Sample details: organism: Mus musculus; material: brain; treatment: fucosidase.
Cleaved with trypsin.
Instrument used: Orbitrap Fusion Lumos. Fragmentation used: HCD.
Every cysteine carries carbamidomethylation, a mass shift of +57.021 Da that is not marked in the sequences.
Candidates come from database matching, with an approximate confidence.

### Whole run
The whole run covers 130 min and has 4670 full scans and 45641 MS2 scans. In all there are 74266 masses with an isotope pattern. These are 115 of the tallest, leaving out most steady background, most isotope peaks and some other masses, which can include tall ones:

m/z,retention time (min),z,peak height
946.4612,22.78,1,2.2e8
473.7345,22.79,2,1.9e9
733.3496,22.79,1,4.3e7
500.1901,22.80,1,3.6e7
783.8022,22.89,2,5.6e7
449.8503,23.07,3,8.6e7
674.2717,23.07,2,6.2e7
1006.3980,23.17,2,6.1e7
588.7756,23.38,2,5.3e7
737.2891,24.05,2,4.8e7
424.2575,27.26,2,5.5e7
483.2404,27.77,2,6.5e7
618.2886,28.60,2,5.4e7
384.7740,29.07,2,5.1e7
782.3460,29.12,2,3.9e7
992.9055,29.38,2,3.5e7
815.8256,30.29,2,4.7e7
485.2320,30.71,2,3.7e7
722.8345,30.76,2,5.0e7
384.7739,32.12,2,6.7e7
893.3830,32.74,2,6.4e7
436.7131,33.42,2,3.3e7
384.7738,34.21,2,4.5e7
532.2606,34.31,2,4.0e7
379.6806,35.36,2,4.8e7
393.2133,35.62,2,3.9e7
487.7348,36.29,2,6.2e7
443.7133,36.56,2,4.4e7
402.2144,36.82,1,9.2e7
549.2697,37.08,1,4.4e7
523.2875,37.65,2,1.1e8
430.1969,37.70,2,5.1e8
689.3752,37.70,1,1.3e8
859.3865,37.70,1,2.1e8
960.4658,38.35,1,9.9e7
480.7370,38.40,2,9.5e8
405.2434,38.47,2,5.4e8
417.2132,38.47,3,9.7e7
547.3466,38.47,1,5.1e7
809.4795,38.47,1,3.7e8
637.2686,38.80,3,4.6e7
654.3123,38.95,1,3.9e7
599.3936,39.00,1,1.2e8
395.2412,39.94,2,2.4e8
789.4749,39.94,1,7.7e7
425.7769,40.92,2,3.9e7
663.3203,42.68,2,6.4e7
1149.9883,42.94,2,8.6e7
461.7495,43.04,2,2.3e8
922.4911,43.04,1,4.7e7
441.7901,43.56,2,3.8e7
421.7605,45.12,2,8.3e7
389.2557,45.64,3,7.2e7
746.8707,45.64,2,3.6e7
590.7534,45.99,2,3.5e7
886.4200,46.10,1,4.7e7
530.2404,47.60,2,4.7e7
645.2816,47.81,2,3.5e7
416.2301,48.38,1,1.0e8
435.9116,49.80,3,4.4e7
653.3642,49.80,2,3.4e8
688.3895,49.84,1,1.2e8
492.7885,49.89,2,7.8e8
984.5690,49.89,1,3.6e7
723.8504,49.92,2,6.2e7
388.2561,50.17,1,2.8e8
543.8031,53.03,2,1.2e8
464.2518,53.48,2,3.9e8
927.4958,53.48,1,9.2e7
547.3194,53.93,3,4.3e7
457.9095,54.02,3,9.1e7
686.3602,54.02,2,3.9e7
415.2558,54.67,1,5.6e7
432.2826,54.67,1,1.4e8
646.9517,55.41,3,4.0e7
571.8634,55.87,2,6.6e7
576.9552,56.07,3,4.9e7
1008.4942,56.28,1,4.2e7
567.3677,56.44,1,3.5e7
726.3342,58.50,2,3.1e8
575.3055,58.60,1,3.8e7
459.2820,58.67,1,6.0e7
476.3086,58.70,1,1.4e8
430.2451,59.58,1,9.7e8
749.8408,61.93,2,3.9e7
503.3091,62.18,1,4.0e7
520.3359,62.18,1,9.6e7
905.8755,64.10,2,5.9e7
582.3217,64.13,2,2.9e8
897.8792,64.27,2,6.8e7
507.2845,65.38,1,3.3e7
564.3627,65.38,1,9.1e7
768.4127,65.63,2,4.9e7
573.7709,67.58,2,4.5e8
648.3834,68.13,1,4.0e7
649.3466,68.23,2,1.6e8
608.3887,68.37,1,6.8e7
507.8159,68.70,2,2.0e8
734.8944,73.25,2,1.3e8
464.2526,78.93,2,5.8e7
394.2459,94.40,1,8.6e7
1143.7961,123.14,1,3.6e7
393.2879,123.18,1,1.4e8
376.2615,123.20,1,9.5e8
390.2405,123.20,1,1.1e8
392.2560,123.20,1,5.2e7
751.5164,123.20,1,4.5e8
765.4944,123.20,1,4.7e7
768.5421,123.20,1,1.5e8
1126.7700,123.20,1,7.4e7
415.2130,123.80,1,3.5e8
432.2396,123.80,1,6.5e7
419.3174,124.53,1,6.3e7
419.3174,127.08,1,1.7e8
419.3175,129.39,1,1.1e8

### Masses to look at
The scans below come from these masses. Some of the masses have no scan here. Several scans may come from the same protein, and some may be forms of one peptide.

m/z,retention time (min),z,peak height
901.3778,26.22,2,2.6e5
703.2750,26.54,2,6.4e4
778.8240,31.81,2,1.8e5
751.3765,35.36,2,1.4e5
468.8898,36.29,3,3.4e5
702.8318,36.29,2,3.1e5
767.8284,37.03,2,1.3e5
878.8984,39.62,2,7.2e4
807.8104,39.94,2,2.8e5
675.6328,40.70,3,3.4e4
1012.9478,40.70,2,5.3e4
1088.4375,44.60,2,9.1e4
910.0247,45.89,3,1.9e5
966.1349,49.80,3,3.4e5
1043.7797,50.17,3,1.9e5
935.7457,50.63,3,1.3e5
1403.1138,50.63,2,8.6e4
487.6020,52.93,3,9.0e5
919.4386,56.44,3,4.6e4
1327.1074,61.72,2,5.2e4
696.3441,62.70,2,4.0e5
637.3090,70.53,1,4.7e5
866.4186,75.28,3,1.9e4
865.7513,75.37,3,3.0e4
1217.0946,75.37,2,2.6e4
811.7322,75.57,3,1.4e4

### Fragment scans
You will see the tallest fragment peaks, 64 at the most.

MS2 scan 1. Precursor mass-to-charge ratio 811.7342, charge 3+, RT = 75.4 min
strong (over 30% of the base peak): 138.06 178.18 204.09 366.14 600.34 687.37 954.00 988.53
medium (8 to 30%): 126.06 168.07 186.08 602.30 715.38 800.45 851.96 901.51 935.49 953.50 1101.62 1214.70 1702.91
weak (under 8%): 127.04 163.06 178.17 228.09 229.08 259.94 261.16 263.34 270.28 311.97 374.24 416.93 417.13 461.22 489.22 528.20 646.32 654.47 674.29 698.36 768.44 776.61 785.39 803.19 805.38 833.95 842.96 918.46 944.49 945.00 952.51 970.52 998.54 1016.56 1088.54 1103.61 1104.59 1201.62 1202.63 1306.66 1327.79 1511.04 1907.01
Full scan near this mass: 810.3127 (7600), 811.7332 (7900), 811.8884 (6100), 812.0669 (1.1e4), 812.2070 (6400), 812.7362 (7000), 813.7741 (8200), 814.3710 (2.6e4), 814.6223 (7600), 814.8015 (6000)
Candidates: {"NCTLLLSTLSPELGGK with an N-glycan of about 730 Da, composition not settled": "highly likely, 90%"}
Ions assigned: 261.16 -> y3 +GGK; 374.24 -> y4 +L; 600.34 -> y6 +PE; 687.37 -> y7 +S; 800.45 -> y8 +L; 901.51 -> y9 +T; 988.53 -> y10 +S; 1101.62 -> y11 +L; 1214.70 -> y12 +L; 1327.79 -> y13 +L; 489.22 -> b4; 602.30 -> b5 +L; 715.38 -> b6 +L; 1016.56 -> b9 +STL; 970.52 -> y10-18; 698.36 -> b6-17; 785.39 -> b7-17; 998.54 -> b9-18; 461.22 -> a4; 138.06 -> HexNAc fragment oxonium; 168.07 -> HexNAc-2H2O oxonium; 186.08 -> HexNAc-H2O oxonium; 204.09 -> HexNAc oxonium; 366.14 -> HexHexNAc oxonium; 528.20 -> Hex2HexNAc oxonium; 851.96 -> Y0^2; 953.50 -> Y1^2; 1702.91 -> Y0; 954.00 -> Y1^2 isotope

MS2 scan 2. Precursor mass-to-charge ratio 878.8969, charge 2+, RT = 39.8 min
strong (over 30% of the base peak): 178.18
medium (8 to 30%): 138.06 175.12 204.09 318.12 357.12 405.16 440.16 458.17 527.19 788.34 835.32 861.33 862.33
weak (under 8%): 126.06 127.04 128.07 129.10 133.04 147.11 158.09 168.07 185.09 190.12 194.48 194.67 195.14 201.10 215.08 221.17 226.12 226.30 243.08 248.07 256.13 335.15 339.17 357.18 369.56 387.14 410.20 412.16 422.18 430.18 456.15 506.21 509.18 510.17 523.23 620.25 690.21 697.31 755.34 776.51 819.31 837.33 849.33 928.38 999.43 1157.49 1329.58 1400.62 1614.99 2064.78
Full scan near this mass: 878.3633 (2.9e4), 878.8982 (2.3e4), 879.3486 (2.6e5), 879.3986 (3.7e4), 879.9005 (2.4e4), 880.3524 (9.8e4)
Candidates: {"[+42.0106]-AAATATAGTAACSSSSSSR": "almost certain, 99%"}
Ions assigned: 175.12 -> y1 +R; 697.31 -> y7; 928.38 -> y9 +AC; 1157.49 -> y12 +GTA; 1329.58 -> y14 +TA; 1400.62 -> y15 +A; 185.09 -> b2 +[+42.0106]-AA; 256.13 -> b3 +A; 357.18 -> b4 +T; 158.09 -> y1-17; 339.17 -> b4-18; 410.20 -> b5-18; 133.04 -> imm(C(cam))

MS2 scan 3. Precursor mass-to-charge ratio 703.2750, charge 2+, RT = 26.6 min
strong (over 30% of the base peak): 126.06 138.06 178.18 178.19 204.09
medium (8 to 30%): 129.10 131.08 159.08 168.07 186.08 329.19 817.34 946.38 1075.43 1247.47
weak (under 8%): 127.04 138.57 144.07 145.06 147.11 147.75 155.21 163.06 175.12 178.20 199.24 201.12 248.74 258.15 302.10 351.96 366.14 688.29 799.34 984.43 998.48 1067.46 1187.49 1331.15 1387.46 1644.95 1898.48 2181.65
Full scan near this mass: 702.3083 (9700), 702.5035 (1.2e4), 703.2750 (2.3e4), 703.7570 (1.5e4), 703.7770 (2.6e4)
Candidates: {"SAGDEEEDEDGPR": "almost certain, 99%"}
Ions assigned: 175.12 -> y1 +R; 329.19 -> y3 +GP; 688.29 -> y6 +DED; 817.34 -> y7 +E; 946.38 -> y8 +E; 1075.43 -> y9 +E; 1247.47 -> y11 +GD; 159.08 -> b2 +SA; 131.08 -> a2

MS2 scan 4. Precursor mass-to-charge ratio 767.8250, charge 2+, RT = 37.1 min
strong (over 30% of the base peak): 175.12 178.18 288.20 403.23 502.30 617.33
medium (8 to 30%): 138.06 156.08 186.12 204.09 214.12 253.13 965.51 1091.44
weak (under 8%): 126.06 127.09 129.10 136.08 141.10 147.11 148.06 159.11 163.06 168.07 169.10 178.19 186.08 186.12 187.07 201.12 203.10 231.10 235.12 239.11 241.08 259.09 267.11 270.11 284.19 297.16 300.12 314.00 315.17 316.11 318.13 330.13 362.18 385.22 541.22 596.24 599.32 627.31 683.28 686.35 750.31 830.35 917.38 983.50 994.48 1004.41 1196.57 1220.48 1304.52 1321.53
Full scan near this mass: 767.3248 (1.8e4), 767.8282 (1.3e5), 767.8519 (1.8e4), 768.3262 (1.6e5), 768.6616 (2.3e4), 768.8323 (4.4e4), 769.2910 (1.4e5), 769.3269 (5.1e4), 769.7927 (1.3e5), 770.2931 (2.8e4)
Candidates: {"NVTESSSFSGGDNPH": "almost certain, 99%"}
Ions assigned: 156.08 -> y1 +H; 253.13 -> y2 +P; 596.24 -> y6; 683.28 -> y7 +S; 830.35 -> y8 +F; 917.38 -> y9 +S; 1004.41 -> y10 +S; 1091.44 -> y11 +S; 1220.48 -> y12 +E; 1321.53 -> y13 +T; 214.12 -> b2 +NV; 315.17 -> b3 +T; 235.12 -> y2-18; 297.16 -> b3-18; 186.12 -> a2

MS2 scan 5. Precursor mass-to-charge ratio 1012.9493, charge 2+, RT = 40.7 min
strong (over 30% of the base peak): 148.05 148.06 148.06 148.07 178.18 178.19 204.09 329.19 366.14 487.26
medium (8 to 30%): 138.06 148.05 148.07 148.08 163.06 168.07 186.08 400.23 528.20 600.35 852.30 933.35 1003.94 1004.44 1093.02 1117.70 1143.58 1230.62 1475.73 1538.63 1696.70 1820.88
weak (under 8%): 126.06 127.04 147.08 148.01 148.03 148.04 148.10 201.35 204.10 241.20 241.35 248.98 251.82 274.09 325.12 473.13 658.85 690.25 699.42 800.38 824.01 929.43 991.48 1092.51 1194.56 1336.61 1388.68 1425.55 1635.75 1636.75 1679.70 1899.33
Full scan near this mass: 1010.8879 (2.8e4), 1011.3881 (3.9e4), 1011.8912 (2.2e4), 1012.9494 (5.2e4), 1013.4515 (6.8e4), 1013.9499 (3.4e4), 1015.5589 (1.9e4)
Candidates: {"ACSACSGTSGDNSAVISAPGR": "almost certain, 99%"}
Ions assigned: 329.19 -> y3 +PGR; 400.23 -> y4 +A; 487.26 -> y5 +S; 600.35 -> y6 +I; 699.42 -> y7 +V; 1143.58 -> y12; 1230.62 -> y13 +S; 1388.68 -> y15 +GT; 1475.73 -> y16 +S; 1635.75 -> y17 +C; 1425.55 -> b15; 1538.63 -> b16 +I; 1696.70 -> b18 +SA; 1003.94 -> parent-18^2; 1004.44 -> parent-18^2 isotope; 1636.75 -> y17 isotope

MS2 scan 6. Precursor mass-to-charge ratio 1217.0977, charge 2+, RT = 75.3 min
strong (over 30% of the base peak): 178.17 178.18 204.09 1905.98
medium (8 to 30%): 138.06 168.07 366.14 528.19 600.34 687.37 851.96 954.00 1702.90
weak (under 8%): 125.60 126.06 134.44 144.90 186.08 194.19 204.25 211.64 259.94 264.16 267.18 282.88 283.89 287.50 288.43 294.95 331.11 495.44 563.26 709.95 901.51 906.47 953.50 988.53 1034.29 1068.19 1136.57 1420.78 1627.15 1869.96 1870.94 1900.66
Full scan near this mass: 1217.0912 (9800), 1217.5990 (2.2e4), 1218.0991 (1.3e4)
Candidates: {"NCTLLLSTLSPELGGK plus an N-glycan near 730 Da; its composition is open": "highly likely, 90%"}
Ions assigned: 600.34 -> y6; 687.37 -> y7 +S; 901.51 -> y9 +TL; 988.53 -> y10 +S; 138.06 -> HexNAc fragment oxonium; 168.07 -> HexNAc-2H2O oxonium; 186.08 -> HexNAc-H2O oxonium; 204.09 -> HexNAc oxonium; 366.14 -> HexHexNAc oxonium; 528.19 -> Hex2HexNAc oxonium; 851.96 -> Y0^2; 953.50 -> Y1^2; 1702.90 -> Y0; 1905.98 -> Y1; 954.00 -> Y1^2 isotope

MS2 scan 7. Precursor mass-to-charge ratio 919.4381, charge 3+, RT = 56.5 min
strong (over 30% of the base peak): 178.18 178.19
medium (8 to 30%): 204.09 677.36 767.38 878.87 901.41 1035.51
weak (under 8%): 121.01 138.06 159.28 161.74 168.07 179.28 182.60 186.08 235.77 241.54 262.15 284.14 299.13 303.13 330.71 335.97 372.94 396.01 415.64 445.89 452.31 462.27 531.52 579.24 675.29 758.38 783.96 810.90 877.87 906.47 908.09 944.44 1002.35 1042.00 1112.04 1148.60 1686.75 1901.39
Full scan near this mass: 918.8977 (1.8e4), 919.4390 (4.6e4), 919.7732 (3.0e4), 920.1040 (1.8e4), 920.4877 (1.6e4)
Candidates: {"SQSSEGVSSLSSSPSNSLETQSQSLSR": "highly likely, 90%"}
Ions assigned: 262.15 -> y2 +SR; 462.27 -> y4 +SL; 677.36 -> y6 +SQ; 906.47 -> y8 +TQ; 1035.51 -> y9 +E; 1148.60 -> y10 +L; 767.38 -> y14^2; 810.90 -> y15^2 +S; 303.13 -> b3 +SQS; 675.29 -> b7; 758.38 -> y14-18^2; 944.44 -> b10-18

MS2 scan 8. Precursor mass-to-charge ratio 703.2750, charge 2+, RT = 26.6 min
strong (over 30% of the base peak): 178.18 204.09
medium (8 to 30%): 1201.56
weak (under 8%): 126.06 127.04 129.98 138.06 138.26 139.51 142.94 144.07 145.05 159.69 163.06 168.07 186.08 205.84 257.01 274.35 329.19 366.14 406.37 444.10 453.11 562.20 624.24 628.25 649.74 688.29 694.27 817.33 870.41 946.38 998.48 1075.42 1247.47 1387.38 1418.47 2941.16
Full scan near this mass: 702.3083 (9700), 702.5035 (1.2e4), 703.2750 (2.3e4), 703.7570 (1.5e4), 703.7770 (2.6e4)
The same precursor as scan 3 and at about the same time. The peaks in common include scan 3's y3, y6, y7, y8, y9 and y11.
Candidates: {"SAGDEEEDEDGPR": "highly likely, 90%"}
Ions assigned: 329.19 -> y3 +GPR; 688.29 -> y6 +DED; 817.33 -> y7 +E; 946.38 -> y8 +E; 1075.42 -> y9 +E; 1247.47 -> y11 +GD; 624.24 -> y11^2; 694.27 -> parent-18^2

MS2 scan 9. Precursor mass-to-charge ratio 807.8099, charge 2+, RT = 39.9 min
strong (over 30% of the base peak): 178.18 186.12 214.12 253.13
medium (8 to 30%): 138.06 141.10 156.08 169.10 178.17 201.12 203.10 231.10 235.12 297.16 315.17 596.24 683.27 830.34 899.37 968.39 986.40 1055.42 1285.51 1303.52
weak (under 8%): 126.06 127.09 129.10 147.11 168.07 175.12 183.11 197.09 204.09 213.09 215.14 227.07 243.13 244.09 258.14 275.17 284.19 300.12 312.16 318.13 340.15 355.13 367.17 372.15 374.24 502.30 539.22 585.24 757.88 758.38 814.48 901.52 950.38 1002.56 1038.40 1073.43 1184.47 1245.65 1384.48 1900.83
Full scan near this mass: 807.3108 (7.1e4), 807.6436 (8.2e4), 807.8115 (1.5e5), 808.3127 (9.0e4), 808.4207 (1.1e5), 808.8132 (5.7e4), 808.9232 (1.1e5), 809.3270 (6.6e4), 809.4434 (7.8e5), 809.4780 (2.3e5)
Candidates: {"NVTESSS[+79.9663]FSGGDNPH": "about even, 50%", "NVTESS[+79.9663]SFSGGDNPH": "less likely, 30%", "NVTES[+79.9663]SSFSGGDNPH": "less likely, 20%"}
Ions assigned under the best match: 156.08 -> y1 +H; 253.13 -> y2 +P; 367.17 -> y3 +N; 539.22 -> y5 +GD; 596.24 -> y6 +G; 683.27 -> y7 +S; 830.34 -> y8 +F; 214.12 -> b2 +NV; 315.17 -> b3 +T; 235.12 -> y2-18; 899.37 -> y9-98; 986.40 -> y10-98; 1073.43 -> y11-98; 1303.52 -> y13-98; 1384.48 -> y13-17; 197.09 -> b2-17; 297.16 -> b3-18; 186.12 -> a2; 183.11 -> int. VT-18; 201.12 -> int. VT; 203.10 -> int. TE-28; 213.09 -> int. TE-18; 231.10 -> int. TE; 300.12 -> int. TES-18; 318.13 -> int. TES

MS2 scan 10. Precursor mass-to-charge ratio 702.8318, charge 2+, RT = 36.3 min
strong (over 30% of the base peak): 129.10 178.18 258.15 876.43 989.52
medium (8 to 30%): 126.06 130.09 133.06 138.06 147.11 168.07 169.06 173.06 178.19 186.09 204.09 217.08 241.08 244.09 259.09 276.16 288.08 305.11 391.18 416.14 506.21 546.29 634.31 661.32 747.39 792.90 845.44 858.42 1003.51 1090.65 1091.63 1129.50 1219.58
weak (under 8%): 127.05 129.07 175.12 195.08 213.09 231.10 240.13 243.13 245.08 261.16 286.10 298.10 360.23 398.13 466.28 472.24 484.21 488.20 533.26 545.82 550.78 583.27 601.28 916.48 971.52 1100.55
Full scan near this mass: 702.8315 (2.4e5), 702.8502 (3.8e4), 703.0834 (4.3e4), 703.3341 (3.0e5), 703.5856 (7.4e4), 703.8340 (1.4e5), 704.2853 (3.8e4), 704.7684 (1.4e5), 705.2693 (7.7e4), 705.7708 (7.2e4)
Candidates: {"GDDQLELKDDEK": "almost certain, 99%"}
Ions assigned: 147.11 -> y1 +K; 276.16 -> y2 +E; 391.18 -> y3 +D; 506.21 -> y4 +D; 634.31 -> y5 +K; 747.39 -> y6 +L; 876.43 -> y7 +E; 989.52 -> y8 +L; 173.06 -> b2 +GD; 288.08 -> b3 +D; 416.14 -> b4 +Q; 1129.50 -> b10; 129.10 -> y1-18; 130.09 -> y1-17; 258.15 -> y2-18; 488.20 -> y4-18; 858.42 -> y7-18; 971.52 -> y8-18; 1100.55 -> y9-17; 550.78 -> y9-17^2; 398.13 -> b4-18; 217.08 -> int. DE-28; 243.13 -> int. LE; 244.09 -> int. DQ; 245.08 -> int. DE; 472.24 -> int. LKDD

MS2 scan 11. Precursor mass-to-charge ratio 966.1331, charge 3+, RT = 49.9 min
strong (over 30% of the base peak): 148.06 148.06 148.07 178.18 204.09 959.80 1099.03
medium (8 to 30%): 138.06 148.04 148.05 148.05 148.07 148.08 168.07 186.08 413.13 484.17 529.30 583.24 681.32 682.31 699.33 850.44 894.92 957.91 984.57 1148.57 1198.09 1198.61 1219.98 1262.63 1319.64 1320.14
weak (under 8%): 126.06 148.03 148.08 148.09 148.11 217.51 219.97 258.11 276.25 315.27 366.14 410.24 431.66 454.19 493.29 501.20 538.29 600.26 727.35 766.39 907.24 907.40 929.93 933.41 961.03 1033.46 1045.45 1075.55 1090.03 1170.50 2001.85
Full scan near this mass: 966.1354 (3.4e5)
Candidates: {"QEN[+0.9840]GAVVPLQAGDGEEGPAPQPHSPPSTK picked at isotope +1": "highly likely, 90%"}
Ions assigned: 529.30 -> y5; 850.44 -> y8 +PHS; 1075.55 -> y10 +PQ; 929.93 -> y19^2; 1099.03 -> y22^2 +PLQ; 1148.57 -> y23^2 +V; 1198.09 -> y24^2 +V; 1319.64 -> y27^2 +N[+0.9840]GA; 258.11 -> b2 +QE; 501.20 -> b5 +N[+0.9840]GA; 600.26 -> b6 +V; 699.33 -> b7 +V; 1090.03 -> y22-18^2; 413.13 -> b4-17; 484.17 -> b5-17; 583.24 -> b6-17; 681.32 -> b7-18; 682.31 -> b7-17; 959.80 -> parent-18^3; 410.24 -> int. PLQA; 1320.14 -> y27^2 isotope

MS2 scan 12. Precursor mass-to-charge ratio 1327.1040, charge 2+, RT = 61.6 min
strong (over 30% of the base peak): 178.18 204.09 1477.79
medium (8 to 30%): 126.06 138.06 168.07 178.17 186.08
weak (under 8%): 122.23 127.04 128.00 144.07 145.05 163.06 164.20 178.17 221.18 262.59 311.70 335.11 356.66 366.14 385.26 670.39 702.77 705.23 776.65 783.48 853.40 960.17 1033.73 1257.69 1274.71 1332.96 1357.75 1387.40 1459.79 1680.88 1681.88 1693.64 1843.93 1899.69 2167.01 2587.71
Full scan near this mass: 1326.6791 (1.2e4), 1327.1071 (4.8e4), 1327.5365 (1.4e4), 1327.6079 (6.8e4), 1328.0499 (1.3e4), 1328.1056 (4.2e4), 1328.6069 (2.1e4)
Candidates: {"LN[+1378.4757]YTLVGEPLR": "highly likely, 90%"}
Ions assigned: 385.26 -> y3 +PLR; 670.39 -> y6 +VGE; 783.48 -> y7 +L; 138.06 -> HexNAc fragment oxonium; 144.07 -> HexNAc fragment oxonium; 168.07 -> HexNAc-2H2O oxonium; 186.08 -> HexNAc-H2O oxonium; 204.09 -> HexNAc oxonium; 366.14 -> HexHexNAc oxonium; 1274.71 -> Y0; 1477.79 -> Y1; 1680.88 -> Y2; 2167.01 -> Y5; 1681.88 -> Y2 isotope

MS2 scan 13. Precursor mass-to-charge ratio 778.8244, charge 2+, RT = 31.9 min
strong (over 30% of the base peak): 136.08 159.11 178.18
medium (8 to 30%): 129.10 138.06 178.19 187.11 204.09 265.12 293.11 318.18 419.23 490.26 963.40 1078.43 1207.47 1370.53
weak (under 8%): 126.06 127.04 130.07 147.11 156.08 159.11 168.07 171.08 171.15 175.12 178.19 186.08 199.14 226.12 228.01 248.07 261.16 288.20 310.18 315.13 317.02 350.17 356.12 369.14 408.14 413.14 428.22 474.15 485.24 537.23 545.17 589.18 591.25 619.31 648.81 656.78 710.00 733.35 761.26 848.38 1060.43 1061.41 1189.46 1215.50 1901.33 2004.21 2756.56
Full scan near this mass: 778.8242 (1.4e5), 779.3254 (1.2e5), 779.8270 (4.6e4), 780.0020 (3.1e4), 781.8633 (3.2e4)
Candidates: {"SVYEDDDNEATGNK": "almost certain, 99%"}
Ions assigned: 147.11 -> y1 +K; 261.16 -> y2 +N; 318.18 -> y3 +G; 419.23 -> y4 +T; 490.26 -> y5 +A; 619.31 -> y6 +E; 733.35 -> y7 +N; 848.38 -> y8 +D; 963.40 -> y9 +D; 1078.43 -> y10 +D; 1207.47 -> y11 +E; 1370.53 -> y12 +Y; 187.11 -> b2 +SV; 350.17 -> b3 +Y; 129.10 -> y1-18; 1060.43 -> y10-18; 1061.41 -> y10-17; 1189.46 -> y11-18; 159.11 -> a2; 265.12 -> int. YE-28; 293.11 -> int. YE; 315.13 -> int. NEA; 408.14 -> int. YED; 136.08 -> imm(Y)

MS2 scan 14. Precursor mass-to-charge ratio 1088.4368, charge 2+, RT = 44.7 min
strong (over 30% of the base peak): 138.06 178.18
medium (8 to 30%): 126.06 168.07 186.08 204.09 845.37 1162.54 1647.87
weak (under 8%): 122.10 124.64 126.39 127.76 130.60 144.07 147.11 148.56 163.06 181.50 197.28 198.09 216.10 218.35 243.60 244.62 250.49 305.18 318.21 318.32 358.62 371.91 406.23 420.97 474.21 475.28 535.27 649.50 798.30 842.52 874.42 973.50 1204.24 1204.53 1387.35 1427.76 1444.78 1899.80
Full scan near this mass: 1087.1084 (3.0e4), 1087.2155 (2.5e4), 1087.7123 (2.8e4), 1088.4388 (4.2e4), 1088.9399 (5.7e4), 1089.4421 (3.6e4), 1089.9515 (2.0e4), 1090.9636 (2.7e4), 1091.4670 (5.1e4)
Candidates: {"GGTMTDLDEQDDESM[+15.9949]ETTGK": "about even, 45%", "GGTM[+15.9949]TDLDEQDDESMETTGK": "about even, 45%"}
Ions assigned under the best match: 147.11 -> y1 +K; 305.18 -> y3 +TG; 406.23 -> y4 +T; 535.27 -> y5 +E; 216.10 -> b3 +GGT; 198.09 -> b3-18

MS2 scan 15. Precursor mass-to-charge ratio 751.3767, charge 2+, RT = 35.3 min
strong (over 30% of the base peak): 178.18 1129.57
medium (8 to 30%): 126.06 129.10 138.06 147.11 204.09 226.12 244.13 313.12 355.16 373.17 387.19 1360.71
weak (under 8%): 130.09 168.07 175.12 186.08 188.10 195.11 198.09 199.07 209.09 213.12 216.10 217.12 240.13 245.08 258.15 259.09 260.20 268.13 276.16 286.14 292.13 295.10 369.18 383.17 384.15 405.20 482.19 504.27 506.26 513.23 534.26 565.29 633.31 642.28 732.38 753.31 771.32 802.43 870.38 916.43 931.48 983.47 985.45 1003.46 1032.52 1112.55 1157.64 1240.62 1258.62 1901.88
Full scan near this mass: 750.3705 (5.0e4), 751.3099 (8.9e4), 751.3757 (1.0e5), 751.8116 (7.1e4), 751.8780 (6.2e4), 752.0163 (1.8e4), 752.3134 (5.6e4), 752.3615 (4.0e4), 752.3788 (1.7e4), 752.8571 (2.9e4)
Candidates: {"DKEPTEGQEEVLK": "almost certain, 99%"}
Ions assigned: 147.11 -> y1 +K; 260.20 -> y2 +L; 802.43 -> y7; 931.48 -> y8 +E; 1032.52 -> y9 +T; 1129.57 -> y10 +P; 565.29 -> y10^2; 1258.62 -> y11 +E; 244.13 -> b2 +DK; 373.17 -> b3 +E; 129.10 -> y1-18; 130.09 -> y1-17; 1112.55 -> y10-17; 226.12 -> b2-18; 355.16 -> b3-18; 513.23 -> int. PTEGQ; 642.28 -> int. PTEGQE

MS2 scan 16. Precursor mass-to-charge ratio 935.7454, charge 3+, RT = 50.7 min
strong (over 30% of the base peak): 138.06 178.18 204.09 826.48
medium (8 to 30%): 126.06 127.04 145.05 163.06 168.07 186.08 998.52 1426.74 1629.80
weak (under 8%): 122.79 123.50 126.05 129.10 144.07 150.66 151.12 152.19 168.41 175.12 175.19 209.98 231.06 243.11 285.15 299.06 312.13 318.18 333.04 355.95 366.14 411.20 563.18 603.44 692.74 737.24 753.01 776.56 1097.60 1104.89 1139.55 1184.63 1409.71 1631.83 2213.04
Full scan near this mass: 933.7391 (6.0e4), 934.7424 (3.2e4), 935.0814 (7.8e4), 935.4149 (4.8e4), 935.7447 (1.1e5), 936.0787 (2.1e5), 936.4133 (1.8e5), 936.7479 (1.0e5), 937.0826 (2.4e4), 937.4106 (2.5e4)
Candidates: {"N[+1378.4757]QSVGDPNVDLIR": "highly likely, 90%"}
Ions assigned: 175.12 -> y1 +R; 826.48 -> y7; 998.52 -> y9 +GD; 1097.60 -> y10 +V; 1184.63 -> y11 +S; 243.11 -> b2 +NQ; 312.13 -> b3-18; 411.20 -> b4-18; 138.06 -> HexNAc fragment oxonium; 144.07 -> HexNAc fragment oxonium; 168.07 -> HexNAc-2H2O oxonium; 186.08 -> HexNAc-H2O oxonium; 204.09 -> HexNAc oxonium; 366.14 -> HexHexNAc oxonium; 1426.74 -> Y0; 1629.80 -> Y1

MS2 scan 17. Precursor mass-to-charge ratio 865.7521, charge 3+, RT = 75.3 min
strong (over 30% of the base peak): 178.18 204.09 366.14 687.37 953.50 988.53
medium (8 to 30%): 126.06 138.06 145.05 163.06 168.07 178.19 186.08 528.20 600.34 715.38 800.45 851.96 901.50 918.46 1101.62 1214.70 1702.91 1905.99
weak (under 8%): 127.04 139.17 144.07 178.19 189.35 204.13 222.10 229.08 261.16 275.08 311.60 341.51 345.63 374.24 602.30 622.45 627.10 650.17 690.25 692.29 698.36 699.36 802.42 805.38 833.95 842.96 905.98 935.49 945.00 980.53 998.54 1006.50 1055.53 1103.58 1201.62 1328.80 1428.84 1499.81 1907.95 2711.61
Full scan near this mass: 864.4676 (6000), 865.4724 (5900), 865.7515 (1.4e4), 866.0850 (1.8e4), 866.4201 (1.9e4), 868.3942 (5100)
Candidates: {"NCTLLLSTLSPELGGK, glycosylated (about 892 Da of glycan, composition uncertain)": "highly likely, 90%"}
Ions assigned: 204.13 -> y2 +GK; 261.16 -> y3 +G; 374.24 -> y4 +L; 600.34 -> y6 +PE; 687.37 -> y7 +S; 800.45 -> y8 +L; 901.50 -> y9 +T; 988.53 -> y10 +S; 1101.62 -> y11 +L; 1214.70 -> y12 +L; 1428.84 -> y14 +TL; 275.08 -> b2 +NC; 602.30 -> b5 +TLL; 715.38 -> b6 +L; 802.42 -> b7 +S; 1103.58 -> b10 +TLS; 698.36 -> b6-17; 998.54 -> b9-18; 138.06 -> HexNAc fragment oxonium; 144.07 -> HexNAc fragment oxonium; 168.07 -> HexNAc-2H2O oxonium; 186.08 -> HexNAc-H2O oxonium; 204.09 -> HexNAc oxonium; 366.14 -> HexHexNAc oxonium; 528.20 -> Hex2HexNAc oxonium; 851.96 -> Y0^2; 953.50 -> Y1^2; 1702.91 -> Y0; 1905.99 -> Y1

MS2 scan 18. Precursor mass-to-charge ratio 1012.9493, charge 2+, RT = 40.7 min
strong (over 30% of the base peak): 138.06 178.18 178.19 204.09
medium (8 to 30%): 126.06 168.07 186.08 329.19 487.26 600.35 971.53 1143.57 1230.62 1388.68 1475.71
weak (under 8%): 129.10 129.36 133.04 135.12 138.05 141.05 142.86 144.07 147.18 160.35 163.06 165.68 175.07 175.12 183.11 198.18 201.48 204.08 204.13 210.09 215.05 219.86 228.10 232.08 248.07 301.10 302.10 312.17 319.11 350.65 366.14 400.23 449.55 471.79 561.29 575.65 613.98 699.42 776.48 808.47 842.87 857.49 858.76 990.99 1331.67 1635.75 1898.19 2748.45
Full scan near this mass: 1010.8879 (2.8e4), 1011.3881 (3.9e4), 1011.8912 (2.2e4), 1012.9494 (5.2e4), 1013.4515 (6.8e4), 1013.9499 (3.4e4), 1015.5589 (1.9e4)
The same precursor as scan 5 and at about the same time. Recurring here: scan 5's y5, y6, y7, y12, y13, y15, y16 and y17.
Candidates: {"ACSACSGTSGDNSAVISAPGR": "almost certain, 99%"}
Ions assigned: 175.12 -> y1 +R; 329.19 -> y3 +PG; 400.23 -> y4 +A; 487.26 -> y5 +S; 600.35 -> y6 +I; 699.42 -> y7 +V; 857.49 -> y9 +SA; 971.53 -> y10 +N; 1143.57 -> y12 +GD; 1230.62 -> y13 +S; 1331.67 -> y14 +T; 1388.68 -> y15 +G; 1475.71 -> y16 +S; 1635.75 -> y17 +C; 232.08 -> b2 +AC; 319.11 -> b3 +S; 312.17 -> y3-17; 301.10 -> b3-18; 204.08 -> a2; 133.04 -> imm(C(cam))

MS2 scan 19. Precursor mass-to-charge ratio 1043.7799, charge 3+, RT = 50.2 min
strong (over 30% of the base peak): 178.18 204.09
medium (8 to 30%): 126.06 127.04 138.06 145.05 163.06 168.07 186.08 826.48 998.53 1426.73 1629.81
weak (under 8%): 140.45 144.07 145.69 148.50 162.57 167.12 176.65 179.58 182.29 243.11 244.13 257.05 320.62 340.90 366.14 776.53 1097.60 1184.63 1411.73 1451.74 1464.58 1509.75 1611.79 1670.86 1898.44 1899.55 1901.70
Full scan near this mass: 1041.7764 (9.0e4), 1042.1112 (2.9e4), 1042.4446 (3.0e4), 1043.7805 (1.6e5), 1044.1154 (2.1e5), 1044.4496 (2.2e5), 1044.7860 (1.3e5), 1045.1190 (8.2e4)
Candidates: {"N[+1702.5813]QSVGDPNVDLIR": "highly likely, 90%"}
Ions assigned: 826.48 -> y7; 998.53 -> y9 +GD; 1097.60 -> y10 +V; 1184.63 -> y11 +S; 243.11 -> b2 +NQ; 138.06 -> HexNAc fragment oxonium; 144.07 -> HexNAc fragment oxonium; 168.07 -> HexNAc-2H2O oxonium; 186.08 -> HexNAc-H2O oxonium; 204.09 -> HexNAc oxonium; 366.14 -> HexHexNAc oxonium; 1426.73 -> Y0; 1629.81 -> Y1; 244.13 -> int. SVG

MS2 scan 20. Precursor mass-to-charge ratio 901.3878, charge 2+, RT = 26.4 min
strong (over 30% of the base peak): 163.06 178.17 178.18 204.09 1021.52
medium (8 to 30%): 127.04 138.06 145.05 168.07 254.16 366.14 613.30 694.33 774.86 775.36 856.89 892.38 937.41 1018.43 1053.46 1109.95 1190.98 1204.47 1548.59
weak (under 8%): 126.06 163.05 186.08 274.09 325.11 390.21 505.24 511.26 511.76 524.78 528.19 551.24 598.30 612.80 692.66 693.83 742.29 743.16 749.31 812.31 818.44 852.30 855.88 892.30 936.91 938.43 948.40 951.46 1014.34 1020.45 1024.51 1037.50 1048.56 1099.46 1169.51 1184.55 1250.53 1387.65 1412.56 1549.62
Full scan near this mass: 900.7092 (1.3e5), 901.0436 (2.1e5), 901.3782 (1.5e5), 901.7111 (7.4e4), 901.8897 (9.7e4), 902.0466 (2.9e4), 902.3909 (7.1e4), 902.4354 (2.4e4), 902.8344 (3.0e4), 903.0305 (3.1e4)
Candidates: {"RPGATDGAPDDEDDGASR": "highly likely, 85%", "PRGATDGAPDDEDDGASR": "less likely, 5%"}
Ions assigned under the best match: 390.21 -> y4; 505.24 -> y5 +D; 749.31 -> y7 +ED; 1204.47 -> y12; 1548.59 -> y16; 254.16 -> b2 +RP; 598.30 -> b6; 938.43 -> b10; 1053.46 -> b11 +D; 1412.56 -> b14 +EDD; 892.38 -> parent-18^2

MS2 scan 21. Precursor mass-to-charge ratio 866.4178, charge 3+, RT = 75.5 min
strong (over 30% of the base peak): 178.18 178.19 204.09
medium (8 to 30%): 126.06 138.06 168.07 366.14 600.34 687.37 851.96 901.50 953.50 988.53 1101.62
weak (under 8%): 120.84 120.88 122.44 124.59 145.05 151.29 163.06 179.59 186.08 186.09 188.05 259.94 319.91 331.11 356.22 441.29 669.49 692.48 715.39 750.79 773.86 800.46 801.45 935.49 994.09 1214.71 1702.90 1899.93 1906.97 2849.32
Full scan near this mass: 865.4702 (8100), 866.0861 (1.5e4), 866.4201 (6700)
Candidates: {"N[+892.3172]CTLLLSTLSPELGGK picked at isotope +2": "highly likely, 90%"}
Ions assigned: 600.34 -> y6; 687.37 -> y7 +S; 800.46 -> y8 +L; 901.50 -> y9 +T; 988.53 -> y10 +S; 1101.62 -> y11 +L; 1214.71 -> y12 +L; 715.39 -> b6; 138.06 -> HexNAc fragment oxonium; 168.07 -> HexNAc-2H2O oxonium; 186.08 -> HexNAc-H2O oxonium; 204.09 -> HexNAc oxonium; 366.14 -> HexHexNAc oxonium; 851.96 -> Y0^2; 953.50 -> Y1^2; 1702.90 -> Y0; 801.45 -> y8 isotope

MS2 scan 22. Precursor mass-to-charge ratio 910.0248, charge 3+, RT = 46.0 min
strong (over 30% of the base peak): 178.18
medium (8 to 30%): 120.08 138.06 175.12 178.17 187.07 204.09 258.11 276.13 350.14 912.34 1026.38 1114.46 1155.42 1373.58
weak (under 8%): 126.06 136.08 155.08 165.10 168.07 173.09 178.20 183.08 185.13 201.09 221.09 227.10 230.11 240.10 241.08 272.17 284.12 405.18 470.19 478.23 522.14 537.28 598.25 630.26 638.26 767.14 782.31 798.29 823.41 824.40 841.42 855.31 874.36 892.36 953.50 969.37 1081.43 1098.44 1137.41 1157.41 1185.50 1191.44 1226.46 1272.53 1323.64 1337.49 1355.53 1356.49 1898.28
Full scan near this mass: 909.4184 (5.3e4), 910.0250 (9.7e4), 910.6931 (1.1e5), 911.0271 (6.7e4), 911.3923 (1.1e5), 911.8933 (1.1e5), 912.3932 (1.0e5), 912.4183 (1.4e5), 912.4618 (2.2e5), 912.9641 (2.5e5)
Candidates: {"GPEGEQQDAGEFQEAEGGGGCCSSER": "almost certain, 99%"}
Ions assigned: 175.12 -> y1 +R; 478.23 -> y4 +SSE; 638.26 -> y5 +C; 798.29 -> y6 +C; 855.31 -> y7 +G; 912.34 -> y8 +G; 969.37 -> y9 +G; 1026.38 -> y10 +G; 1155.42 -> y11 +E; 1226.46 -> y12 +A; 155.08 -> b2 +GP; 284.12 -> b3 +E; 470.19 -> b5 +GE; 598.25 -> b6 +Q; 1098.44 -> b11; 1373.58 -> b13 +FQ; 1137.41 -> y11-18; 1337.49 -> y13-18; 240.10 -> int. AGE-18; 258.11 -> int. AGE; 405.18 -> int. EFQ; 120.08 -> imm(F)

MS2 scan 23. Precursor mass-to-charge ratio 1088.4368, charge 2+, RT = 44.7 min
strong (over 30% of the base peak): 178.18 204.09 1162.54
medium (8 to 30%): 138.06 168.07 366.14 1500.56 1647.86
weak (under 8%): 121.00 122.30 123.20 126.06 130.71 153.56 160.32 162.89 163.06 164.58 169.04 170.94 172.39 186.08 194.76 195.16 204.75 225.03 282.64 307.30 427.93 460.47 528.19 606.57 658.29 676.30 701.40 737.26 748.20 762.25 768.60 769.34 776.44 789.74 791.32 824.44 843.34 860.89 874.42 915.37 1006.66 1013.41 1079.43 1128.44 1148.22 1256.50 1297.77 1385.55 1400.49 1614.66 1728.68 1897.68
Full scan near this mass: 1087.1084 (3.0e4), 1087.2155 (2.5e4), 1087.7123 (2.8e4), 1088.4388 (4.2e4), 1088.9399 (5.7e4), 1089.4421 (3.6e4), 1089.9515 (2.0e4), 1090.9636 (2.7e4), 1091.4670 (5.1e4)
Candidates: {"GGTMTDLDEQDDESM[+15.9949]ETTGK": "highly likely, 90%"}
Ions assigned: 769.34 -> y7; 1013.41 -> y9 +DE; 1128.44 -> y10 +D; 1256.50 -> y11 +Q; 1385.55 -> y12 +E; 1500.56 -> y13 +D; 1728.68 -> y15 +DL; 915.37 -> y16^2 +T; 676.30 -> b7; 791.32 -> b8 +D; 658.29 -> b7-18; 1079.43 -> parent-18^2

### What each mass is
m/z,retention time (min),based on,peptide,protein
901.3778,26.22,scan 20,RPGATDGAPDDEDDGASR,Slc8a2
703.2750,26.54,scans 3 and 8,SAGDEEEDEDGPR,Slc8a2
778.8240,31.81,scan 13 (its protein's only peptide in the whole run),SVYEDDDNEATGNK,Adgrl3 (rests on one peptide)
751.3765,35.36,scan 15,DKEPTEGQEEVLK,Smarcc2
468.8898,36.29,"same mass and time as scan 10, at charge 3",GDDQLELKDDEK,Hnrnpc
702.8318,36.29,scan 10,GDDQLELKDDEK,Hnrnpc
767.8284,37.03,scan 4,NVTESSSFSGGDNPH,Mag
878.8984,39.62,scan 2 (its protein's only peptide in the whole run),[+42.0106]-AAATATAGTAACSSSSSSR,Cables1 (rests on one peptide)
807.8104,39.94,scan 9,NVTESSS[+79.9663]FSGGDNPH (site uncertain),Mag
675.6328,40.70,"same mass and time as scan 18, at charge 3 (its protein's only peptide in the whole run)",ACSACSGTSGDNSAVISAPGR,Pde4a (rests on one peptide)
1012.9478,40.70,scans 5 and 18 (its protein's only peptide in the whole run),ACSACSGTSGDNSAVISAPGR,Pde4a (rests on one peptide)
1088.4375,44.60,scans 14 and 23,GGTMTDLDEQDDESM[+15.9949]ETTGK,Smarcc2
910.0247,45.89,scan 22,GPEGEQQDAGEFQEAEGGGGCCSSER,Kcna6
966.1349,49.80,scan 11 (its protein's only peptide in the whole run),QEN[+0.9840]GAVVPLQAGDGEEGPAPQPHSPPSTK picked at isotope +1,Prrt2 (rests on one peptide)
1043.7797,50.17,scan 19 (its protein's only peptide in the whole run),N[+1702.5813]QSVGDPNVDLIR,Scarb2 (rests on one peptide)
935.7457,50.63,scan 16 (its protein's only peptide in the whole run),N[+1378.4757]QSVGDPNVDLIR,Scarb2 (rests on one peptide)
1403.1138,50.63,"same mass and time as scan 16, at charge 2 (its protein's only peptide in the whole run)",N[+1378.4757]QSVGDPNVDLIR,Scarb2 (rests on one peptide)
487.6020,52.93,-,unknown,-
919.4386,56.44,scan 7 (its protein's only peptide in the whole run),SQSSEGVSSLSSSPSNSLETQSQSLSR,Ube4b (rests on one peptide)
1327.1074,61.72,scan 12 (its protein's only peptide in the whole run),LN[+1378.4757]YTLVGEPLR,Itgam (rests on one peptide)
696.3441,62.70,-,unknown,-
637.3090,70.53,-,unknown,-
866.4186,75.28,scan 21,N[+892.3172]CTLLLSTLSPELGGK picked at isotope +2,Mag
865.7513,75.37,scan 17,"NCTLLLSTLSPELGGK, glycosylated (about 892 Da of glycan, composition uncertain)",Mag
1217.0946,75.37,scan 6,"NCTLLLSTLSPELGGK, glycosylated (about 730 Da of glycan, composition uncertain)",Mag
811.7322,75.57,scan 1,"NCTLLLSTLSPELGGK, glycosylated (about 730 Da of glycan, composition uncertain)",Mag

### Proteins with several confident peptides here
- Scans 1, 4, 6, 9, 17 and 21: 2 peptides of Myelin-associated glycoprotein (Mag, P20917). These scans cover residues 99-114 and 541-555 of its 627 residues.
- Scans 3, 8 and 20: 2 peptides of Sodium/calcium exchanger 2 (Slc8a2, Q8K596). These scans cover residues 378-395 and 702-714 of its 921 residues.
- Scans 14, 15 and 23: 2 peptides of SWI/SNF complex subunit SMARCC2 (Smarcc2, Q6PDG5). These scans cover residues 374-393 and 824-836 of its 1213 residues.